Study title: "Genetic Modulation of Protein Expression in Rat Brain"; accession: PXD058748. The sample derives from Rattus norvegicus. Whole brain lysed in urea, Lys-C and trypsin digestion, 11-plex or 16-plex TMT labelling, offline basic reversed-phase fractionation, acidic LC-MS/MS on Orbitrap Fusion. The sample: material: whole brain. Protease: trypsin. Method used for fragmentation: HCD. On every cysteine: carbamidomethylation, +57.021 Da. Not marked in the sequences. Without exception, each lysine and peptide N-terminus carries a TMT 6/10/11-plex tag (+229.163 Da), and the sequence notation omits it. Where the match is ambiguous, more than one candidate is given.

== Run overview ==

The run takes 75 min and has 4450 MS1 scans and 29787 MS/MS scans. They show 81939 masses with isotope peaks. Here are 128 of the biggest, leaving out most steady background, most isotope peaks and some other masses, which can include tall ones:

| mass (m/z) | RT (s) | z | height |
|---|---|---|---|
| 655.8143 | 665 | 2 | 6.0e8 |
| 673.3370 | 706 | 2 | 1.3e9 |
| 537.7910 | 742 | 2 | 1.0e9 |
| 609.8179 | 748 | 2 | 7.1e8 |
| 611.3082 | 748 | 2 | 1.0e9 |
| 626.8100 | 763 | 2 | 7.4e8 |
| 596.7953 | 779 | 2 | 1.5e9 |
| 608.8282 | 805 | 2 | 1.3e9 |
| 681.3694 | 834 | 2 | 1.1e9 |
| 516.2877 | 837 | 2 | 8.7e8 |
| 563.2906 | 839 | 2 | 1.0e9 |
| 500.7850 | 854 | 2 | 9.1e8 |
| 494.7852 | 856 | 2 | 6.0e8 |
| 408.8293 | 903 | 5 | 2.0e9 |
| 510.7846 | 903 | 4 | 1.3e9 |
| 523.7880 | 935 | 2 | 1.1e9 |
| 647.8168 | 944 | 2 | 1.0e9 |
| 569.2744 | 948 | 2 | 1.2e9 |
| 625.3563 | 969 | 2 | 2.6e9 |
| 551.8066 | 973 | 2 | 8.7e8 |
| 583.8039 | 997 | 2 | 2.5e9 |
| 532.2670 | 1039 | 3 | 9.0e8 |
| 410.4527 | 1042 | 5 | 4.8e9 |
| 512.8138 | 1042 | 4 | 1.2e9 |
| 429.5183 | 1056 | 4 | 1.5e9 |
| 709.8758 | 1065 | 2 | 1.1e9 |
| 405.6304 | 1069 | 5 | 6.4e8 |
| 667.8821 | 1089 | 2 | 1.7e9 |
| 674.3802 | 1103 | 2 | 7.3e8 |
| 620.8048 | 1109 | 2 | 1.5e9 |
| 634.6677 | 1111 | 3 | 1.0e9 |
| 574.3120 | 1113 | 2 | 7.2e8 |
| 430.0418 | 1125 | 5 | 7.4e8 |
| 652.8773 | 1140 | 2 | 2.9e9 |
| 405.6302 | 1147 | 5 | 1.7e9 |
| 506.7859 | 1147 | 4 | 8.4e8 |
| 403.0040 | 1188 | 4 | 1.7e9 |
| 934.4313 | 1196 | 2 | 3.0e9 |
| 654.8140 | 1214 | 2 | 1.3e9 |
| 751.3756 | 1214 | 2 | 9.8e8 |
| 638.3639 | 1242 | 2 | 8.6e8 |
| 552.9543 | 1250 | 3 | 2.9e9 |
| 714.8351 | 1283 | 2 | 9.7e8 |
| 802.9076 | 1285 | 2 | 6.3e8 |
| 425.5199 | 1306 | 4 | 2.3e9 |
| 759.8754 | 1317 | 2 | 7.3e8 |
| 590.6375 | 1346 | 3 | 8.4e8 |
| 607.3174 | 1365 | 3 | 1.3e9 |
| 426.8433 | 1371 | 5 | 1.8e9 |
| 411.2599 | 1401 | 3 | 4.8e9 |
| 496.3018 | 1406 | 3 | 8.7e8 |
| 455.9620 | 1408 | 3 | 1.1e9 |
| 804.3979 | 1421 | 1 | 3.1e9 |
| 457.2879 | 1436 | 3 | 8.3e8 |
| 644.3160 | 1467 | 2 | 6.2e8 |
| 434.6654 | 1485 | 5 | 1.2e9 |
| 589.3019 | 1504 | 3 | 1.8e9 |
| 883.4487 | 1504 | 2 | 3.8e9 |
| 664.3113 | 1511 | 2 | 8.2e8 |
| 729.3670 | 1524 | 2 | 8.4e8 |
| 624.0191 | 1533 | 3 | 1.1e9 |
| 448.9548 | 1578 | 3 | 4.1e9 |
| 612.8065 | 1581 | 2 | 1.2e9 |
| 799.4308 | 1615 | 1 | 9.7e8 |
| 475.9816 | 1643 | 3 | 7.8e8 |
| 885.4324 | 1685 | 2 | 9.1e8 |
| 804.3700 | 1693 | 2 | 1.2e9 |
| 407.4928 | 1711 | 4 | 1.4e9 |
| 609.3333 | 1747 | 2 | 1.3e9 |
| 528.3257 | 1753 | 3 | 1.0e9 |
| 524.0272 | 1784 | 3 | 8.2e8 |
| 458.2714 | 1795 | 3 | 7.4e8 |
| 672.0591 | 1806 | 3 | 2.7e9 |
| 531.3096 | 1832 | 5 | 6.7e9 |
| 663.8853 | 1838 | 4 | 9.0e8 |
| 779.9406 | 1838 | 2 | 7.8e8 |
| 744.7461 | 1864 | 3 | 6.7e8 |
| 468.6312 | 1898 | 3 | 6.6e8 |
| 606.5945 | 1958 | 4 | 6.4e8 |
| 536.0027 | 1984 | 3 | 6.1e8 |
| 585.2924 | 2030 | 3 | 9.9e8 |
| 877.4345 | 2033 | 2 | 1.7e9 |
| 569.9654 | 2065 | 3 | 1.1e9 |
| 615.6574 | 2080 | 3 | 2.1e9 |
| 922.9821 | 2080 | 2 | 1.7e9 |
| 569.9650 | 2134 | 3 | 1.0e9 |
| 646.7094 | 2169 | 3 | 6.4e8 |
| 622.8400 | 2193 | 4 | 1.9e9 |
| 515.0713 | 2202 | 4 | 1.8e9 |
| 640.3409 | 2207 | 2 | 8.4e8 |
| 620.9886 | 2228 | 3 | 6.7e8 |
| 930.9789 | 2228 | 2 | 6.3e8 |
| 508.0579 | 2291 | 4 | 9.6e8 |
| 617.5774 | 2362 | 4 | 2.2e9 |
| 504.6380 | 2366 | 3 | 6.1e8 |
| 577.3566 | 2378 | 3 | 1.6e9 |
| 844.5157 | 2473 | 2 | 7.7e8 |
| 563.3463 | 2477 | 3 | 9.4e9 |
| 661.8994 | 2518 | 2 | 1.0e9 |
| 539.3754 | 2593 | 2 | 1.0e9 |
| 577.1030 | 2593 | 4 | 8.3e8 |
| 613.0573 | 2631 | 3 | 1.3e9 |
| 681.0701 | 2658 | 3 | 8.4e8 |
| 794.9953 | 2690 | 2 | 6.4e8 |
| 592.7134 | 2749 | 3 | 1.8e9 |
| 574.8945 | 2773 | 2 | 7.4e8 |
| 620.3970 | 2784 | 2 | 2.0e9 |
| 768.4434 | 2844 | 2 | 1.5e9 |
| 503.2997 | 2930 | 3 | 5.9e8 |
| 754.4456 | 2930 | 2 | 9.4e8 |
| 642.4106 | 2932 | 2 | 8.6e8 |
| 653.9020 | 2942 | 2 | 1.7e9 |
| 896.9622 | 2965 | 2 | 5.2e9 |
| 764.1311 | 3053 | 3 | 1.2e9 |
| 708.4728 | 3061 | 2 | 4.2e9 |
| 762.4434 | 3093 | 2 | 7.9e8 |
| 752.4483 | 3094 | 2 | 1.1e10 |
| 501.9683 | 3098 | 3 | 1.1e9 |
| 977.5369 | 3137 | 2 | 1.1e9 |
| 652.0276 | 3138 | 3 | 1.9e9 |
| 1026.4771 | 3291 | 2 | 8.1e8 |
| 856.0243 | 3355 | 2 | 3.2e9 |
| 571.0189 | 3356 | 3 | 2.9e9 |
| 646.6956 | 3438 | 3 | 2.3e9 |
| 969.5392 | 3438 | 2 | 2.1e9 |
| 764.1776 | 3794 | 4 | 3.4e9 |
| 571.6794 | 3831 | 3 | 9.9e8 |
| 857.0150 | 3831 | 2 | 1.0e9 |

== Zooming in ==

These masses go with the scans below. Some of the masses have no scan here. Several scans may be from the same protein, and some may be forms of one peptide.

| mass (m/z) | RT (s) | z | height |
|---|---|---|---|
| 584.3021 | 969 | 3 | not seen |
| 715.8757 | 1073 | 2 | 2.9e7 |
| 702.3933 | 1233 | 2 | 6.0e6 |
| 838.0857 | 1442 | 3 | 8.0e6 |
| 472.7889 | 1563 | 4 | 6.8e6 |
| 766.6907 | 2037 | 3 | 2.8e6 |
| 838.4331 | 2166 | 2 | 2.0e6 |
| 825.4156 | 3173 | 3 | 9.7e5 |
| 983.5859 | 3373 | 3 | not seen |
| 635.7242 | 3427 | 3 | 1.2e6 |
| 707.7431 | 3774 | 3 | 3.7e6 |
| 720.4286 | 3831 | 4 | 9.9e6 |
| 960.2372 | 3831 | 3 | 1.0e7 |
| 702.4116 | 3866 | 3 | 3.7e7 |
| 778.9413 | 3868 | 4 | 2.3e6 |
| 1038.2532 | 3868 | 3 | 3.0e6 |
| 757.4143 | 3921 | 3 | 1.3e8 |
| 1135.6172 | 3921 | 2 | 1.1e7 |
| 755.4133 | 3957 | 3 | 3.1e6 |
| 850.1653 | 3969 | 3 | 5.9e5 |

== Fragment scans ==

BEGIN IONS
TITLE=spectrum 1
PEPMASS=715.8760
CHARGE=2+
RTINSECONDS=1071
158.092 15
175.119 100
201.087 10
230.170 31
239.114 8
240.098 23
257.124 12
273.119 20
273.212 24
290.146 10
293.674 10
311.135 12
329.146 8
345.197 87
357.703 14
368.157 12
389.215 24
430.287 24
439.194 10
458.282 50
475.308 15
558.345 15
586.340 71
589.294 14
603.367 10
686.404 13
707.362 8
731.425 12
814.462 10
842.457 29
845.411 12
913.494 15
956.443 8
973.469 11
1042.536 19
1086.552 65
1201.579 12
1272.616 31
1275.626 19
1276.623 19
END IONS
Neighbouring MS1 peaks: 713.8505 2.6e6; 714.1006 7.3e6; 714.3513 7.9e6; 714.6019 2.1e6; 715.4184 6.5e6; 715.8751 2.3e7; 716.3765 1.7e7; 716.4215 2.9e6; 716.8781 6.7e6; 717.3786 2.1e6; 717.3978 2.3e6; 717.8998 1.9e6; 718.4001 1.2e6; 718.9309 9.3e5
Fragment ions: 175.119 -> y1 | 290.146 -> y2 | 389.215 -> y3 | 589.294 -> y5 | 845.411 -> y7 | 973.469 -> y8 | 1086.552 -> y9 | 345.197 -> b1 | 458.282 -> b2 | 586.340 -> b3 | 842.457 -> b5 | 913.494 -> b6 | 1042.536 -> b7 | 158.092 -> y1-NH3 | 273.119 -> y2-NH3 | 956.443 -> y8-NH3 | 430.287 -> a2 | 558.345 -> a3 | 814.462 -> a5 | 707.362 -> prec-NH3++ | 201.087 -> int AE | 257.124 -> int QQ | 311.135 -> int QAE-H2O | 329.146 -> int QAE | 230.170 -> tag ion
Ranking:
- DLQQQAEVDR, very high

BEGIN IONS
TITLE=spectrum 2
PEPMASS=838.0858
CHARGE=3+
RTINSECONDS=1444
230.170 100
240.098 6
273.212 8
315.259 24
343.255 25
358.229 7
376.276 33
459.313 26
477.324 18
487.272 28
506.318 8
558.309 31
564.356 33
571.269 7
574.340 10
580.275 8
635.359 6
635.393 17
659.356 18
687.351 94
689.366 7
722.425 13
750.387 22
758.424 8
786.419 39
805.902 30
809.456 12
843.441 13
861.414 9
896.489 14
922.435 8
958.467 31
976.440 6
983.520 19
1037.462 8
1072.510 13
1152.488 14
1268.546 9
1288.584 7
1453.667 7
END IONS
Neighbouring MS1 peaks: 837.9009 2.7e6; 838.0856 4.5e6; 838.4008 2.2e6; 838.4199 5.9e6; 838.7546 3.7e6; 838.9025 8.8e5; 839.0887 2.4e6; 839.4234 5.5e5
Fragment ions: 376.276 -> y1 | 477.324 -> y2 | 564.356 -> y3 | 635.393 -> y4 | 722.425 -> y5 | 809.456 -> y6 | 896.489 -> y7 | 983.520 -> y8 | 358.229 -> b2 | 487.272 -> b3 | 558.309 -> b4 | 687.351 -> b5 | 786.419 -> b6 | 843.441 -> b7 | 958.467 -> b8 | 1072.510 -> b9 | 1288.584 -> b11 | 459.313 -> y2-H2O | 659.356 -> a5 | 758.424 -> a6 | 230.170 -> tag ion
Ranking:
- GAEAEVGDNSEQLSSSSASTK, very high
Probable second peptide in the scan: IYEDGDDDM(ox)K, charge 2, m/z 837.90; its peaks: 506.318 -> b2 | 635.359 -> b3 | 750.387 -> b4 | 922.435 -> b6 | 1037.462 -> b7 | 1152.488 -> b8

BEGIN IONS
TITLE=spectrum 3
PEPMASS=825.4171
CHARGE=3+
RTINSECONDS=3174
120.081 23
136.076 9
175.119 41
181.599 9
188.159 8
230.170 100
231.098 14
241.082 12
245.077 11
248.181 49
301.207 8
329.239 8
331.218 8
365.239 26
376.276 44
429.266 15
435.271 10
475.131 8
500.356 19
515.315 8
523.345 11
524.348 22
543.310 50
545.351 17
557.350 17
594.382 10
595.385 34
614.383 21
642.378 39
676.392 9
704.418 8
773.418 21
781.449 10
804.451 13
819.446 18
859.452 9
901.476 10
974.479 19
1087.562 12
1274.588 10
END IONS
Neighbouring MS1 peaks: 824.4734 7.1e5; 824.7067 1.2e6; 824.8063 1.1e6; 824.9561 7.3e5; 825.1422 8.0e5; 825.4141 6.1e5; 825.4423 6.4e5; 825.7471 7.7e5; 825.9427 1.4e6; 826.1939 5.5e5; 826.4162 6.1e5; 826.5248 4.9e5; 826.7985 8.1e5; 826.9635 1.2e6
Fragment ions: 175.119 -> y1 | 500.356 -> y4 | 859.452 -> y7 | 974.479 -> y8 | 1087.562 -> y9 | 301.207 -> b1 | 429.266 -> b2 | 543.310 -> b3 | 642.378 -> b4 | 773.418 -> b5 | 901.476 -> b6 | 1274.588 -> b9 | 515.315 -> a3 | 614.383 -> a4 | 475.131 -> int DEDD | 230.170 -> tag ion
Ranking:
- AQNVMQEEDLIDEDDILVR, very high

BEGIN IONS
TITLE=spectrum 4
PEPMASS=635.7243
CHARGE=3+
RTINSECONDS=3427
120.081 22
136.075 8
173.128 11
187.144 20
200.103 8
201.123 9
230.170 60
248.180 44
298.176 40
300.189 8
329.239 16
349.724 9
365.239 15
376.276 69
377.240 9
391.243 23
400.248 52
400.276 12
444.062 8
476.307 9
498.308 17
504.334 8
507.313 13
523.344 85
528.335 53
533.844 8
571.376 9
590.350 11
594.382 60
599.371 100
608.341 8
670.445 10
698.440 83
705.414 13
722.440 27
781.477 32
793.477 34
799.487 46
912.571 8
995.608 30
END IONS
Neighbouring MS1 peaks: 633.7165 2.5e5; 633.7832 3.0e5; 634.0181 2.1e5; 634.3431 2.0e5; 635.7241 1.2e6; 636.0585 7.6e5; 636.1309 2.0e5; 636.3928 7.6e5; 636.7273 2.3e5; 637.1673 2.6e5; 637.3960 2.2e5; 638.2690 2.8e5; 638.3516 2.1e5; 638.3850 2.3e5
Fragment ions: 376.276 -> y1 | 523.344 -> y2 | 594.382 -> y3 | 722.440 -> y4 | 793.477 -> y5 | 329.239 -> b1 | 400.276 -> b2 | 528.335 -> b3 | 599.371 -> b4 | 698.440 -> b5 | 799.487 -> b6 | 912.571 -> b7 | 705.414 -> y4-NH3 | 781.477 -> b6-H2O | 995.608 -> b8-H2O | 571.376 -> a4 | 670.445 -> a5 | 173.128 -> int VT-CO | 200.103 -> int AQ | 201.123 -> int VT | 120.081 -> Imm-F | 230.170 -> tag ion
Ranking:
- VAQAVTLTVAQAFK, very high

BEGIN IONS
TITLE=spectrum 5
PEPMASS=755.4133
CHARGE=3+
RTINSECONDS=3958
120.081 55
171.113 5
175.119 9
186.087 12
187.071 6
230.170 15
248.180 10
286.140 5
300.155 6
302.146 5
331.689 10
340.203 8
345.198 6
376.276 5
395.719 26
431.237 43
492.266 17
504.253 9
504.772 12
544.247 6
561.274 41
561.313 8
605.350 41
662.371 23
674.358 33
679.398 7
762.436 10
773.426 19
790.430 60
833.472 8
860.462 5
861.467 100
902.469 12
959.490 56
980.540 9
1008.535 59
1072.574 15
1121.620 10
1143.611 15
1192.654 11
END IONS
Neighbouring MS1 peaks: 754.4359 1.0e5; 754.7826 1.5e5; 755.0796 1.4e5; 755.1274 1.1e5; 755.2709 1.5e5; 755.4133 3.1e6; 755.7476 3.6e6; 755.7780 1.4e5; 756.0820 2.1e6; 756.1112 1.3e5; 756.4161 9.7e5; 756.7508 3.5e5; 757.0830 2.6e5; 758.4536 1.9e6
Fragment ions: 175.119 -> y1 | 504.253 -> y5 | 561.274 -> y6 | 674.358 -> y7 | 773.426 -> y8 | 902.469 -> y9 | 959.490 -> y10 | 1072.574 -> y11 | 1143.611 -> y12 | 345.198 -> b1 | 492.266 -> b2 | 605.350 -> b3 | 662.371 -> b4 | 790.430 -> b5 | 861.467 -> b6 | 1008.535 -> b7 | 1121.620 -> b8 | 1192.654 -> b9 | 302.146 -> y3-NH3 | 544.247 -> y6-NH3 | 762.436 -> a5 | 833.472 -> a6 | 980.540 -> a7 | 171.113 -> int LG | 186.087 -> int GQ | 187.071 -> int GE | 286.140 -> int GEV | 300.155 -> int LGE | 120.081 -> Imm-F | 230.170 -> tag ion
Ranking:
- DFLGQAFLALGEVIGGQGSR, very high

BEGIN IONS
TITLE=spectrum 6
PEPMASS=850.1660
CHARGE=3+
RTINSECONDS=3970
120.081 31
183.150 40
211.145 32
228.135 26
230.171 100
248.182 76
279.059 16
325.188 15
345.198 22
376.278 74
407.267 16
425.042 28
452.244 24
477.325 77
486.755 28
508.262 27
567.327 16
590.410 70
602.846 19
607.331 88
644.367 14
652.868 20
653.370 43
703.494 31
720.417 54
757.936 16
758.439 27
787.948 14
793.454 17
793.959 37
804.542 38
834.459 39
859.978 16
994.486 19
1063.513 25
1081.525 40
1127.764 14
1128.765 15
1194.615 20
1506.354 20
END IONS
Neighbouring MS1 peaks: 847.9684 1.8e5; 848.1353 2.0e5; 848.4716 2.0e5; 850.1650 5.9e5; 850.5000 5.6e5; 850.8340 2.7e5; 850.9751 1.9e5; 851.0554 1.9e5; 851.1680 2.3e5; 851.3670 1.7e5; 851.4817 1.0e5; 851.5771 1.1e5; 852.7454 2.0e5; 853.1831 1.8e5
Fragment ions: 376.278 -> y1 | 477.325 -> y2 | 590.410 -> y3 | 703.494 -> y4 | 804.542 -> y5 | 1127.764 -> y8 | 345.198 -> b1 | 508.262 -> b2 | 607.331 -> b3 | 720.417 -> b4 | 834.459 -> b5 | 994.486 -> b6 | 1081.525 -> b7 | 1194.615 -> b8 | 1063.513 -> b7-H2O | 183.150 -> int PL-CO | 211.145 -> int PL | 228.135 -> int LN | 325.188 -> int LNP | 230.171 -> tag ion | 1128.765 -> y8 isotope
Ranking:
- DYVLNCSILNPLLTLLTK, very high

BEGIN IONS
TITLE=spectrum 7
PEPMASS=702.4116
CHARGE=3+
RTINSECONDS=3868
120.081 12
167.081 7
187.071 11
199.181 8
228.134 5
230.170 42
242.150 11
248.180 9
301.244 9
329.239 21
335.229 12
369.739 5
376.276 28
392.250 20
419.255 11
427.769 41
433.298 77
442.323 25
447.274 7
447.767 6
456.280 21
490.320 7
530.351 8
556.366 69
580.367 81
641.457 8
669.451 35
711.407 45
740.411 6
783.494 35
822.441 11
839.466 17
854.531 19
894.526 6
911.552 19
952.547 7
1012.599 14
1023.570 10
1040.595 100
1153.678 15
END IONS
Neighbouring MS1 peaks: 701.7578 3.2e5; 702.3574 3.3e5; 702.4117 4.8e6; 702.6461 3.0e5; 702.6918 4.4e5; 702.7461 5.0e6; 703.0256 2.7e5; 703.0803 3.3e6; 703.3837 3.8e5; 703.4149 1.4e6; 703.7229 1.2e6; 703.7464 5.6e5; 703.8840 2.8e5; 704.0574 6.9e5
Fragment ions: 376.276 -> y1 | 433.298 -> y2 | 580.367 -> y3 | 711.407 -> y4 | 839.466 -> y5 | 952.547 -> y6 | 329.239 -> b1 | 442.323 -> b2 | 556.366 -> b3 | 669.451 -> b4 | 783.494 -> b5 | 854.531 -> b6 | 911.552 -> b7 | 1040.595 -> b8 | 1153.678 -> b9 | 822.441 -> y5-NH3 | 894.526 -> b7-NH3 | 1023.570 -> b8-NH3 | 301.244 -> a1 | 641.457 -> a4 | 1012.599 -> a8 | 187.071 -> int GE | 228.134 -> int LN | 242.150 -> int LQ | 120.081 -> Imm-F | 230.170 -> tag ion
Ranking:
- VLNLNAGEILQMFGK, very high

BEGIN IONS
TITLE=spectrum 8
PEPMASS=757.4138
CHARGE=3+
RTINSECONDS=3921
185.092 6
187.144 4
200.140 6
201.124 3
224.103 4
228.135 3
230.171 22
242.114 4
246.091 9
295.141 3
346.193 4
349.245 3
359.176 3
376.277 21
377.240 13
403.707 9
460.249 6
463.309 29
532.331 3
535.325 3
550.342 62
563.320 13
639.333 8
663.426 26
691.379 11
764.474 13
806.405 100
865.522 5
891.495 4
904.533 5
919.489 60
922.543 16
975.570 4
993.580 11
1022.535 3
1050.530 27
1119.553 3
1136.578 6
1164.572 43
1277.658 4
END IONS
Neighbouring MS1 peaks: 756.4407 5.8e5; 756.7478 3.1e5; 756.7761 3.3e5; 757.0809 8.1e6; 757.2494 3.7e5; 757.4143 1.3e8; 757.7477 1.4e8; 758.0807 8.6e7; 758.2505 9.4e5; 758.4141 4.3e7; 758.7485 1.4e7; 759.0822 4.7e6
Fragment ions: 376.277 -> y1 | 463.309 -> y2 | 550.342 -> y3 | 663.426 -> y4 | 764.474 -> y5 | 865.522 -> y6 | 922.543 -> y7 | 993.580 -> y8 | 377.240 -> b1 | 563.320 -> b2 | 691.379 -> b3 | 806.405 -> b4 | 919.489 -> b5 | 1050.530 -> b6 | 1164.572 -> b7 | 1277.658 -> b8 | 532.331 -> y3-H2O | 904.533 -> y7-H2O | 975.570 -> y8-H2O | 349.245 -> a1 | 535.325 -> a2 | 891.495 -> a5 | 1022.535 -> a6 | 1136.578 -> a7 | 200.140 -> int NI-CO | 201.124 -> int LS | 228.135 -> int NI | 246.091 -> int MN | 359.176 -> int LMN | 230.171 -> tag ion
Ranking:
- FWQDLMNIAGTTLSSK, very high

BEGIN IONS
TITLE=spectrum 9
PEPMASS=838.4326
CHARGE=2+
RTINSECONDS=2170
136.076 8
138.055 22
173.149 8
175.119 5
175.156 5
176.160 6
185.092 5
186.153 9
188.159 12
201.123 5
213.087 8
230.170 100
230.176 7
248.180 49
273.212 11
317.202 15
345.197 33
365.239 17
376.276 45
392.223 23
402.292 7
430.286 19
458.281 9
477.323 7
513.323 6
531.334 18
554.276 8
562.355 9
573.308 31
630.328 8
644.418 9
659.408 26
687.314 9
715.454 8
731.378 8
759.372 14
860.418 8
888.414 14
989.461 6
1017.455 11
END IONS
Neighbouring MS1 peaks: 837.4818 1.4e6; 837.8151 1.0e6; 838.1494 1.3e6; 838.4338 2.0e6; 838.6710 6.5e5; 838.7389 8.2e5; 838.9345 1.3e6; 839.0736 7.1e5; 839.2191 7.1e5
Fragment ions: 376.276 -> y1 | 562.355 -> y2 | 659.408 -> y3 | 345.197 -> b1 | 458.281 -> b2 | 573.308 -> b3 | 630.328 -> b4 | 759.372 -> b5 | 888.414 -> b6 | 1017.455 -> b7 | 317.202 -> a1 | 430.286 -> a2 | 731.378 -> a5 | 860.418 -> a6 | 989.461 -> a7 | 230.170 -> tag ion
Ranking:
- DLDGEEEPWK, very high

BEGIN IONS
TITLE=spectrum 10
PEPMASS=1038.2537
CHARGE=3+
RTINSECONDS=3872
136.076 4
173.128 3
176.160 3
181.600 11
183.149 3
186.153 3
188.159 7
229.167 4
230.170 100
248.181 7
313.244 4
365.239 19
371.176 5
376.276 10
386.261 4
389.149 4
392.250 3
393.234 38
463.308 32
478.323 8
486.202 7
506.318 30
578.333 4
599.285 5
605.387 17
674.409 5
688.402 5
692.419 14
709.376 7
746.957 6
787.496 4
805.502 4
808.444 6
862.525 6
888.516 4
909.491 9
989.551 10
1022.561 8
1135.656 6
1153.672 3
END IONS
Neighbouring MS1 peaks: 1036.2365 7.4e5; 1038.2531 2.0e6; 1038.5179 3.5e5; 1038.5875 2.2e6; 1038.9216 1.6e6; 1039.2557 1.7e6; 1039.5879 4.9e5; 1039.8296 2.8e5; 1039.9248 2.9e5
Fragment ions: 376.276 -> y1 | 463.308 -> y2 | 578.333 -> y3 | 709.376 -> y4 | 808.444 -> y5 | 909.491 -> y6 | 393.234 -> b1 | 506.318 -> b2 | 605.387 -> b3 | 692.419 -> b4 | 805.502 -> b5 | 862.525 -> b6 | 1022.561 -> b7 | 746.957 -> b9++ | 989.551 -> b13++ | 674.409 -> b4-H2O | 787.496 -> b5-H2O | 365.239 -> a1 | 478.323 -> a2 | 371.176 -> int PLC | 389.149 -> int LCD | 486.202 -> int PLCD | 599.285 -> int PLCDL | 688.402 -> int GCIK | 136.076 -> Imm-Y | 230.170 -> tag ion
Ranking:
- YLVSLGCIKPLCDLLTVMDSK, very high

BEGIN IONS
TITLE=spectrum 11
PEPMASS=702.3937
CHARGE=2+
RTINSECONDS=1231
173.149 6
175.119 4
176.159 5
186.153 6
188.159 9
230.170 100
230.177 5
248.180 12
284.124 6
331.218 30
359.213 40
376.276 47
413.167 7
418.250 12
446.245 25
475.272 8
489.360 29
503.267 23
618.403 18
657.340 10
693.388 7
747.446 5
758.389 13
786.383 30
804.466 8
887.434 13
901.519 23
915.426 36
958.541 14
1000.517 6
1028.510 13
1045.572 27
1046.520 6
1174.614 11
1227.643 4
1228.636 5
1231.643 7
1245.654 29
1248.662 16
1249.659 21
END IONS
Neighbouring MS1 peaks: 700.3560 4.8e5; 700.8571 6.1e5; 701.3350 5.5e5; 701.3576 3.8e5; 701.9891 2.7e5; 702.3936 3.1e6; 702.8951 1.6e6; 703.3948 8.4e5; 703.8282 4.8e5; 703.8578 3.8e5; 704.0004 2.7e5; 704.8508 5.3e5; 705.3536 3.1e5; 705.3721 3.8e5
Fragment ions: 376.276 -> y1 | 489.360 -> y2 | 618.403 -> y3 | 747.446 -> y4 | 804.466 -> y5 | 901.519 -> y6 | 958.541 -> y7 | 1045.572 -> y8 | 359.213 -> b1 | 446.245 -> b2 | 503.267 -> b3 | 657.340 -> b5 | 786.383 -> b6 | 915.426 -> b7 | 1028.510 -> b8 | 331.218 -> a1 | 418.250 -> a2 | 475.272 -> a3 | 758.389 -> a6 | 887.434 -> a7 | 1000.517 -> a8 | 693.388 -> prec-H2O++ | 284.124 -> int PGE | 413.167 -> int PGEE | 230.170 -> tag ion
Ranking:
- ESGPGEELK, very high

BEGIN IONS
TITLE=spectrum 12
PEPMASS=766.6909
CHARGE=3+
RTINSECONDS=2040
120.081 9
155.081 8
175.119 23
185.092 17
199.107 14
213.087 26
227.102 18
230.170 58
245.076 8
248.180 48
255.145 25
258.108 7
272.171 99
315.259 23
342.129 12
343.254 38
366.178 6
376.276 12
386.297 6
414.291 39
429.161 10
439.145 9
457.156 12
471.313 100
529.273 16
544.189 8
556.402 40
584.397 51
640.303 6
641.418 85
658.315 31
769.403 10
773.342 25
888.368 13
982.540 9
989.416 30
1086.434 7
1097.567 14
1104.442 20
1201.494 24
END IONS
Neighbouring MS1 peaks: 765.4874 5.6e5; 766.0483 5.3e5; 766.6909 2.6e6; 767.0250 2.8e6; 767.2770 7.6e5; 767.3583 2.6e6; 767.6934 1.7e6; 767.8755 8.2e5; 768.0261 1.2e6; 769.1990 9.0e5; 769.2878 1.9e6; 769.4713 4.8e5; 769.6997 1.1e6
Fragment ions: 175.119 -> y1 | 272.171 -> y2 | 529.273 -> y4 | 658.315 -> y5 | 773.342 -> y6 | 888.368 -> y7 | 989.416 -> y8 | 1104.442 -> y9 | 1201.494 -> y10 | 343.254 -> b1 | 414.291 -> b2 | 471.313 -> b3 | 584.397 -> b4 | 641.418 -> b5 | 982.540 -> b8 | 1097.567 -> b9 | 255.145 -> y2-NH3 | 640.303 -> y5-H2O | 1086.434 -> y9-H2O | 315.259 -> a1 | 386.297 -> a2 | 556.402 -> a4 | 155.081 -> int GP | 185.092 -> int DP-CO | 199.107 -> int PE-CO | 213.087 -> int DP | 227.102 -> int PE | 245.076 -> int ED | 258.108 -> int EQ | 342.129 -> int PED | 429.161 -> int DPDT | 457.156 -> int PEDD | 544.189 -> int PDTDD | 230.170 -> tag ion
Ranking:
- LAGLGPEDDPDTDDEQEPR, very high

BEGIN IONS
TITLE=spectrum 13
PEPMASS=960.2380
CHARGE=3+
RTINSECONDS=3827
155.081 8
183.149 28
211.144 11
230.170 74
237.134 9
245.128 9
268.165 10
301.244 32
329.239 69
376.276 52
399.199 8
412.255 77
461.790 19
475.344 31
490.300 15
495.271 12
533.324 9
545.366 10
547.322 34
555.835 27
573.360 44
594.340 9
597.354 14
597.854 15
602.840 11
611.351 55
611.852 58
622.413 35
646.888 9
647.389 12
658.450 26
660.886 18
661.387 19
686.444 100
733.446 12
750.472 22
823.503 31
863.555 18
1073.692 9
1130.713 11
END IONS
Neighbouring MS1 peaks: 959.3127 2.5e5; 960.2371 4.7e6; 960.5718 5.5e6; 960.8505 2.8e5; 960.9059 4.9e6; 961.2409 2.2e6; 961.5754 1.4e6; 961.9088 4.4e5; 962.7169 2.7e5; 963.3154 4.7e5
Fragment ions: 376.276 -> y1 | 475.344 -> y2 | 622.413 -> y3 | 750.472 -> y4 | 863.555 -> y5 | 1073.692 -> y7 | 1130.713 -> y8 | 329.239 -> b1 | 573.360 -> b3 | 686.444 -> b4 | 823.503 -> b5 | 412.255 -> b5++ | 461.790 -> b6++ | 490.300 -> b7++ | 547.322 -> b8++ | 611.351 -> b9++ | 660.886 -> b10++ | 733.446 -> y4-NH3 | 602.840 -> b9-NH3++ | 301.244 -> a1 | 545.366 -> a3 | 658.450 -> a4 | 155.081 -> int GP | 183.149 -> int PI-CO | 211.144 -> int PI | 237.134 -> int HV | 245.128 -> int PF | 268.165 -> int LGP | 399.199 -> int VGNQ | 495.271 -> int PFIH | 594.340 -> int PFIHV | 230.170 -> tag ion | 611.852 -> b9++ isotope | 661.387 -> b10++ isotope
Ranking:
- VPFIHVGNQVVSELGPIIQFVK, very high

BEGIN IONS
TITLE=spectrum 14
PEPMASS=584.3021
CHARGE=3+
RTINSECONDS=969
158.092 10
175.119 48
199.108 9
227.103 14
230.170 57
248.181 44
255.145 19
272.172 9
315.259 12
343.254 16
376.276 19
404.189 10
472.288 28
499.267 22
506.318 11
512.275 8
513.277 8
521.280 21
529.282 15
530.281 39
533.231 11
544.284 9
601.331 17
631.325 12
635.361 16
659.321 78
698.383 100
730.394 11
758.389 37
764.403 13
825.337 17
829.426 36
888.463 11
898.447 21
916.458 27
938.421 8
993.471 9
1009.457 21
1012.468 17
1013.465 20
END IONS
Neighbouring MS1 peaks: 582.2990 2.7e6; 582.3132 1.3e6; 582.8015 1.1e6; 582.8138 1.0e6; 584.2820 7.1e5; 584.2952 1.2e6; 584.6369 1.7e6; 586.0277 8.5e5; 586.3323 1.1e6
Fragment ions: 175.119 -> y1 | 272.172 -> y2 | 472.288 -> y4 | 601.331 -> y5 | 698.383 -> y6 | 530.281 -> b3 | 659.321 -> b4 | 758.389 -> b5 | 829.426 -> b6 | 916.458 -> b7 | 158.092 -> y1-NH3 | 255.145 -> y2-NH3 | 898.447 -> b7-H2O | 631.325 -> a4 | 730.394 -> a5 | 888.463 -> a7 | 199.108 -> int PE-CO | 227.103 -> int PE | 230.170 -> tag ion
Ranking:
- GNEEVASHPELSPR, very high
Probable second peptide in the scan: IYEENDR, charge 2, m/z 584.30; its peaks: 404.189 -> y3 | 506.318 -> b2 | 533.231 -> y4 | 635.361 -> b3 | 764.403 -> b4 | 825.337 -> y6 | 993.471 -> b6

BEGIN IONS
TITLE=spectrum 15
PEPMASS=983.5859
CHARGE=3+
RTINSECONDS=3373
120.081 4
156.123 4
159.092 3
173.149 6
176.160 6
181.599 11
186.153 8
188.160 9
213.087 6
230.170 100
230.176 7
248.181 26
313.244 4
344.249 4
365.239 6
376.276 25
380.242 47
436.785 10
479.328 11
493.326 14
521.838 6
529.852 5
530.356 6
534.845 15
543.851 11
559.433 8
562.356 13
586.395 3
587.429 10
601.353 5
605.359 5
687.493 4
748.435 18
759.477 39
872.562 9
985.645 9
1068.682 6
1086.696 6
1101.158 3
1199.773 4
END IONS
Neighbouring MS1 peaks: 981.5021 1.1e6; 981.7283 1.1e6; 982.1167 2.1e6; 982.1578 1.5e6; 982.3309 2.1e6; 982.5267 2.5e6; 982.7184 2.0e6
Fragment ions: 376.276 -> y1 | 562.356 -> y2 | 748.435 -> y3 | 587.429 -> b1 | 759.477 -> b3 | 380.242 -> b3++ | 872.562 -> b4 | 436.785 -> b4++ | 985.645 -> b5 | 493.326 -> b5++ | 1086.696 -> b6 | 543.851 -> b6++ | 1199.773 -> b7 | 1101.158 -> b14++ | 1068.682 -> b6-H2O | 534.845 -> b6-H2O++ | 559.433 -> a1 | 159.092 -> Imm-W | 230.170 -> tag ion
Ranking:
- KGDILTLLNSTNKDWWK, very high

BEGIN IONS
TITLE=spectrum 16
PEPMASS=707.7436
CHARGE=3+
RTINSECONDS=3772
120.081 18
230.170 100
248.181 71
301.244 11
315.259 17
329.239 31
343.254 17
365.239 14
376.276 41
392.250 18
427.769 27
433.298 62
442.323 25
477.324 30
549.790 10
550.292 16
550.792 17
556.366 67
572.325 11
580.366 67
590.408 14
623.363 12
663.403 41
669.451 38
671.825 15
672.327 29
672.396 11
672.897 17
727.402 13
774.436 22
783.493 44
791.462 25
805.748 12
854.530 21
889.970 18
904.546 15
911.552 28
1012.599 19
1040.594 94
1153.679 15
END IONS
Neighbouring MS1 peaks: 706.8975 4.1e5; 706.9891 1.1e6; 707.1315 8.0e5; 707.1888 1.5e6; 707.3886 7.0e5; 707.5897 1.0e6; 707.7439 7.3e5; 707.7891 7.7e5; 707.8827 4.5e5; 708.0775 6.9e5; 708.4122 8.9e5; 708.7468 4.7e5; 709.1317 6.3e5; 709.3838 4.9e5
Relative to scan 7, the neutral mass is about 16.00 Da heavier. Shared peaks include scan 7's b5, b6, b7, b8, b9, y1, y2 and y3. Shifted by that mass: that scan's y4 to 727.402.
Fragment ions: 376.276 -> y1 | 433.298 -> y2 | 580.366 -> y3 | 727.402 -> y4 | 329.239 -> b1 | 442.323 -> b2 | 556.366 -> b3 | 669.451 -> b4 | 783.493 -> b5 | 854.530 -> b6 | 911.552 -> b7 | 1040.594 -> b8 | 1153.679 -> b9 | 663.403 -> y4-CH4SO | 791.462 -> y5-CH4SO | 904.546 -> y6-CH4SO | 301.244 -> a1 | 1012.599 -> a8 | 120.081 -> Imm-F | 230.170 -> tag ion
Ranking:
- VLNLNAGEILQM(ox)FGK, very high

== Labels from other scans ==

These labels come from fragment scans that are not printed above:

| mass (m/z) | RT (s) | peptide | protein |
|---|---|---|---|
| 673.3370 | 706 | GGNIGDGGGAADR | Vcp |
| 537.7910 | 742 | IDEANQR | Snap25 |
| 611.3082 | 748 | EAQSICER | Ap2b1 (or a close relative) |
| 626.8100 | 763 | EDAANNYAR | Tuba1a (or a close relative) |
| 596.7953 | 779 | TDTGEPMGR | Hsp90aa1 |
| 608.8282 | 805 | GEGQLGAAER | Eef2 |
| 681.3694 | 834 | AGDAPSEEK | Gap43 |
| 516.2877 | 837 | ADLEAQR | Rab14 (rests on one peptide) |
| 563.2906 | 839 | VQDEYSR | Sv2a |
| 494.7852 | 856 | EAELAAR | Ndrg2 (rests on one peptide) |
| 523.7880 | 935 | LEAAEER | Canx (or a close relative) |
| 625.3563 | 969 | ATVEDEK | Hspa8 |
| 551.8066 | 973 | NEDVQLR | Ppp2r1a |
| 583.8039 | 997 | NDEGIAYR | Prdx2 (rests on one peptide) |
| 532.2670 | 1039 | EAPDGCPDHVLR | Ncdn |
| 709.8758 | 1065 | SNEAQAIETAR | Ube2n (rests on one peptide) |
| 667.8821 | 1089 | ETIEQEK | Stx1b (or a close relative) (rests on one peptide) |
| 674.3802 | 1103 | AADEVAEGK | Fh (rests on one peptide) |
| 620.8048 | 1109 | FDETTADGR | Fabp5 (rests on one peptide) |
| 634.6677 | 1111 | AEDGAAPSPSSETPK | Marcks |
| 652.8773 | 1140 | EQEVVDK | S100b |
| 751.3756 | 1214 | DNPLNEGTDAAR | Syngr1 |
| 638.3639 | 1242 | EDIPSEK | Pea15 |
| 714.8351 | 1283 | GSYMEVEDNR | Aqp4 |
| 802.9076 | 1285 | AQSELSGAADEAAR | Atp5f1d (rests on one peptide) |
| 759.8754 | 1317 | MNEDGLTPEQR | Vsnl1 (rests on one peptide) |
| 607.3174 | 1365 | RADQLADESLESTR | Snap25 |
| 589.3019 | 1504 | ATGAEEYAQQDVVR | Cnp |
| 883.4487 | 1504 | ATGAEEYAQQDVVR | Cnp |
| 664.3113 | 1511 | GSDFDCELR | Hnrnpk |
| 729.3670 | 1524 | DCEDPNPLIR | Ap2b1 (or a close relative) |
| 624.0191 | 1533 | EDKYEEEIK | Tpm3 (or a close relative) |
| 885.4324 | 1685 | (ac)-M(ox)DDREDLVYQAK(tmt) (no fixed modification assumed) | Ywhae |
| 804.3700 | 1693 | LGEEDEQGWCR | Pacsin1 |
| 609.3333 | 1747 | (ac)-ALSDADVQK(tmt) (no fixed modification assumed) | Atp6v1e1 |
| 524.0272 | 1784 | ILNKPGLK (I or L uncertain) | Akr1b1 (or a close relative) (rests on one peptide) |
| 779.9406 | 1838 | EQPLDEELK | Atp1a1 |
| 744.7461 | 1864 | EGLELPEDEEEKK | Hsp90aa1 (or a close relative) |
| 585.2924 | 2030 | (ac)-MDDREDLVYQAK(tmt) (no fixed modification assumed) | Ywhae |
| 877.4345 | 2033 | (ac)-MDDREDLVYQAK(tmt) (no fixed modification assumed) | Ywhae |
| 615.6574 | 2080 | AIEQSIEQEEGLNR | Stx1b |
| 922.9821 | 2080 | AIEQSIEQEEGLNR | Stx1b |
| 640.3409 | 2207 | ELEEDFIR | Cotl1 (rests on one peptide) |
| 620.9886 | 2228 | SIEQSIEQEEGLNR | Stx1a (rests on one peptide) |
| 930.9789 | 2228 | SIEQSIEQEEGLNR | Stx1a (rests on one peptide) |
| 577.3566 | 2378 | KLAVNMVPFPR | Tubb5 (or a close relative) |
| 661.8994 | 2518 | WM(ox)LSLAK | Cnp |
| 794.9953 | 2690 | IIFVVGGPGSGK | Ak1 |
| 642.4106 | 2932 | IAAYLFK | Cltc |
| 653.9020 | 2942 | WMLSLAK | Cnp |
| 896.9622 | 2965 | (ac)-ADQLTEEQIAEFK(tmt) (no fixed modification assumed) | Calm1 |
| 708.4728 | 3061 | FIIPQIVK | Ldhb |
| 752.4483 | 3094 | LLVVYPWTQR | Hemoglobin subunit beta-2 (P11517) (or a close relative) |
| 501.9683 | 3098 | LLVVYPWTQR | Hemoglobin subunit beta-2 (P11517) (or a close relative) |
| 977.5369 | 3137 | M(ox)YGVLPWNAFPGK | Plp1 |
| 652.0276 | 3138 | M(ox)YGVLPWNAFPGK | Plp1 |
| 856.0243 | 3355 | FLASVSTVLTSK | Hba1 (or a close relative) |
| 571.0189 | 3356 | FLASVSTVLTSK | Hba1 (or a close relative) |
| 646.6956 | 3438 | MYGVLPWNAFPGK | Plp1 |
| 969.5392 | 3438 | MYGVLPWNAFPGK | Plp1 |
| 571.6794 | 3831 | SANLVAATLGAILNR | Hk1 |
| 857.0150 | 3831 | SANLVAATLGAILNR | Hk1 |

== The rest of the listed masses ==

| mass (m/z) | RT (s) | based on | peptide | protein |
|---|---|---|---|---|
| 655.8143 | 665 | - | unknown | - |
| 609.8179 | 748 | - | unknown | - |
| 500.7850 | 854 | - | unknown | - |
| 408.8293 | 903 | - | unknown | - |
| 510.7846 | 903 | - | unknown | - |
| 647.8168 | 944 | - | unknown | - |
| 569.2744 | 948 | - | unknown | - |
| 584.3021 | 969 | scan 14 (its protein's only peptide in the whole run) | GNEEVASHPELSPR | Las1l (rests on one peptide) |
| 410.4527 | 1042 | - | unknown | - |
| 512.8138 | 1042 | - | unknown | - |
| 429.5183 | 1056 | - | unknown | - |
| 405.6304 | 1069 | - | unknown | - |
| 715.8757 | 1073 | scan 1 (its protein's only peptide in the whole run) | DLQQQAEVDR | Ptprn2 (rests on one peptide) |
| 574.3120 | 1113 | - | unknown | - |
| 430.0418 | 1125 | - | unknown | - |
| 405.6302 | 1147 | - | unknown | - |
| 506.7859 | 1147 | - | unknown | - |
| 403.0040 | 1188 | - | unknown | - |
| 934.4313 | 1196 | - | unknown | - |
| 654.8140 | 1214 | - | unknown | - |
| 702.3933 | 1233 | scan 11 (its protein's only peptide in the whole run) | ESGPGEELK | Bbs7 (rests on one peptide) |
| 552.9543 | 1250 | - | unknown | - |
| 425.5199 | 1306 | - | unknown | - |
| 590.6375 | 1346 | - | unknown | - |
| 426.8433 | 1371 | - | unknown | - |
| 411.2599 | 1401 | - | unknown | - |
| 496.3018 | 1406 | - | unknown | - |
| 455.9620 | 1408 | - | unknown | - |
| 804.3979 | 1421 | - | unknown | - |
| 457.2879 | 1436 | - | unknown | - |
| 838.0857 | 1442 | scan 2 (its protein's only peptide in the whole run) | GAEAEVGDNSEQLSSSSASTK | Iqsec3 (rests on one peptide) |
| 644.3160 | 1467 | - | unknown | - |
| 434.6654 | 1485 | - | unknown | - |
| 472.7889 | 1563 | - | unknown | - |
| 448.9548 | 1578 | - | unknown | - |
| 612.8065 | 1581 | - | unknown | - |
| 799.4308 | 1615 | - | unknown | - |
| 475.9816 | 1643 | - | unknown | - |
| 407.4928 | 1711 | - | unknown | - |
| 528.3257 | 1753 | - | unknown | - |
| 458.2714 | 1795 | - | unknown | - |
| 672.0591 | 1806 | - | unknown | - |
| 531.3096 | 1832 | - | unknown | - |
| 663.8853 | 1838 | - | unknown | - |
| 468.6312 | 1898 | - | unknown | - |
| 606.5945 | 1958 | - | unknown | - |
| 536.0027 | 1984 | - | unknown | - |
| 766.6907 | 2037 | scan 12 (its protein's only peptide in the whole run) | LAGLGPEDDPDTDDEQEPR | Dhrs13 (rests on one peptide) |
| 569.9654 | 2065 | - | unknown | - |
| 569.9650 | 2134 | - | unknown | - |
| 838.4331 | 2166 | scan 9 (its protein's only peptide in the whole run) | DLDGEEEPWK | Carns1 (rests on one peptide) |
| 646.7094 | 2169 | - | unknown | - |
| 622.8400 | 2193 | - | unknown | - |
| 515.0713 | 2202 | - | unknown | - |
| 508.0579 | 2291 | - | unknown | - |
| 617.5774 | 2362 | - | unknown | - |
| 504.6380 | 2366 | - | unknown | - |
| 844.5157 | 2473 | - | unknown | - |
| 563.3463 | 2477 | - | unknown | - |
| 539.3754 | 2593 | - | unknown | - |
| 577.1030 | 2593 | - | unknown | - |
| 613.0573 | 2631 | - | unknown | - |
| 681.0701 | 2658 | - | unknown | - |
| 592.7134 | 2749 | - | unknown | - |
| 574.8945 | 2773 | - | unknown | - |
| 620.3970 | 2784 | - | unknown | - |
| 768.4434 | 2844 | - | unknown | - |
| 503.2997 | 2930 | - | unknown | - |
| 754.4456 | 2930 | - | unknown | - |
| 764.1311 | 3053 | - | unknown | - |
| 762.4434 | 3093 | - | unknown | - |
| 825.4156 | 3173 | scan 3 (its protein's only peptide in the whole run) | AQNVMQEEDLIDEDDILVR | a variant or close relative of C4 (rests on one peptide) |
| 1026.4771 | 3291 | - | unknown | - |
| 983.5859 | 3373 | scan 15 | KGDILTLLNSTNKDWWK | Sptan1 |
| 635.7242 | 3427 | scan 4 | VAQAVTLTVAQAFK | Ldlrap1 |
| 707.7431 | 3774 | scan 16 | VLNLNAGEILQM(ox)FGK | Gucy1b1 |
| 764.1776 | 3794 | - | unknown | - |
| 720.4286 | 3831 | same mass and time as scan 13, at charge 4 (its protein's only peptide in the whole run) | VPFIHVGNQVVSELGPIIQFVK | Mtx2 (rests on one peptide) |
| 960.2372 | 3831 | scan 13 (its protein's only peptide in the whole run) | VPFIHVGNQVVSELGPIIQFVK | Mtx2 (rests on one peptide) |
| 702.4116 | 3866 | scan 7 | VLNLNAGEILQMFGK | Gucy1b1 |
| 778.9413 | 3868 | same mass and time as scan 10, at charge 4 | YLVSLGCIKPLCDLLTVMDSK | Kpna6 |
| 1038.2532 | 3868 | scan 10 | YLVSLGCIKPLCDLLTVMDSK | Kpna6 |
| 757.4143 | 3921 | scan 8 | FWQDLMNIAGTTLSSK | Cct2 |
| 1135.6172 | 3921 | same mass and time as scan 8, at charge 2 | FWQDLMNIAGTTLSSK | Cct2 |
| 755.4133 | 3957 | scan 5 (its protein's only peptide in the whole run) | DFLGQAFLALGEVIGGQGSR | Cpne9 (rests on one peptide) |
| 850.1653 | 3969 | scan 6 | DYVLNCSILNPLLTLLTK | Kpna6 |

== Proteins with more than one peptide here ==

- Scans 6 and 10: 2 peptides of Importin subunit alpha (Kpna6, Q3KR98). These scans cover residues 208-225 and 421-441 of its 541 residues.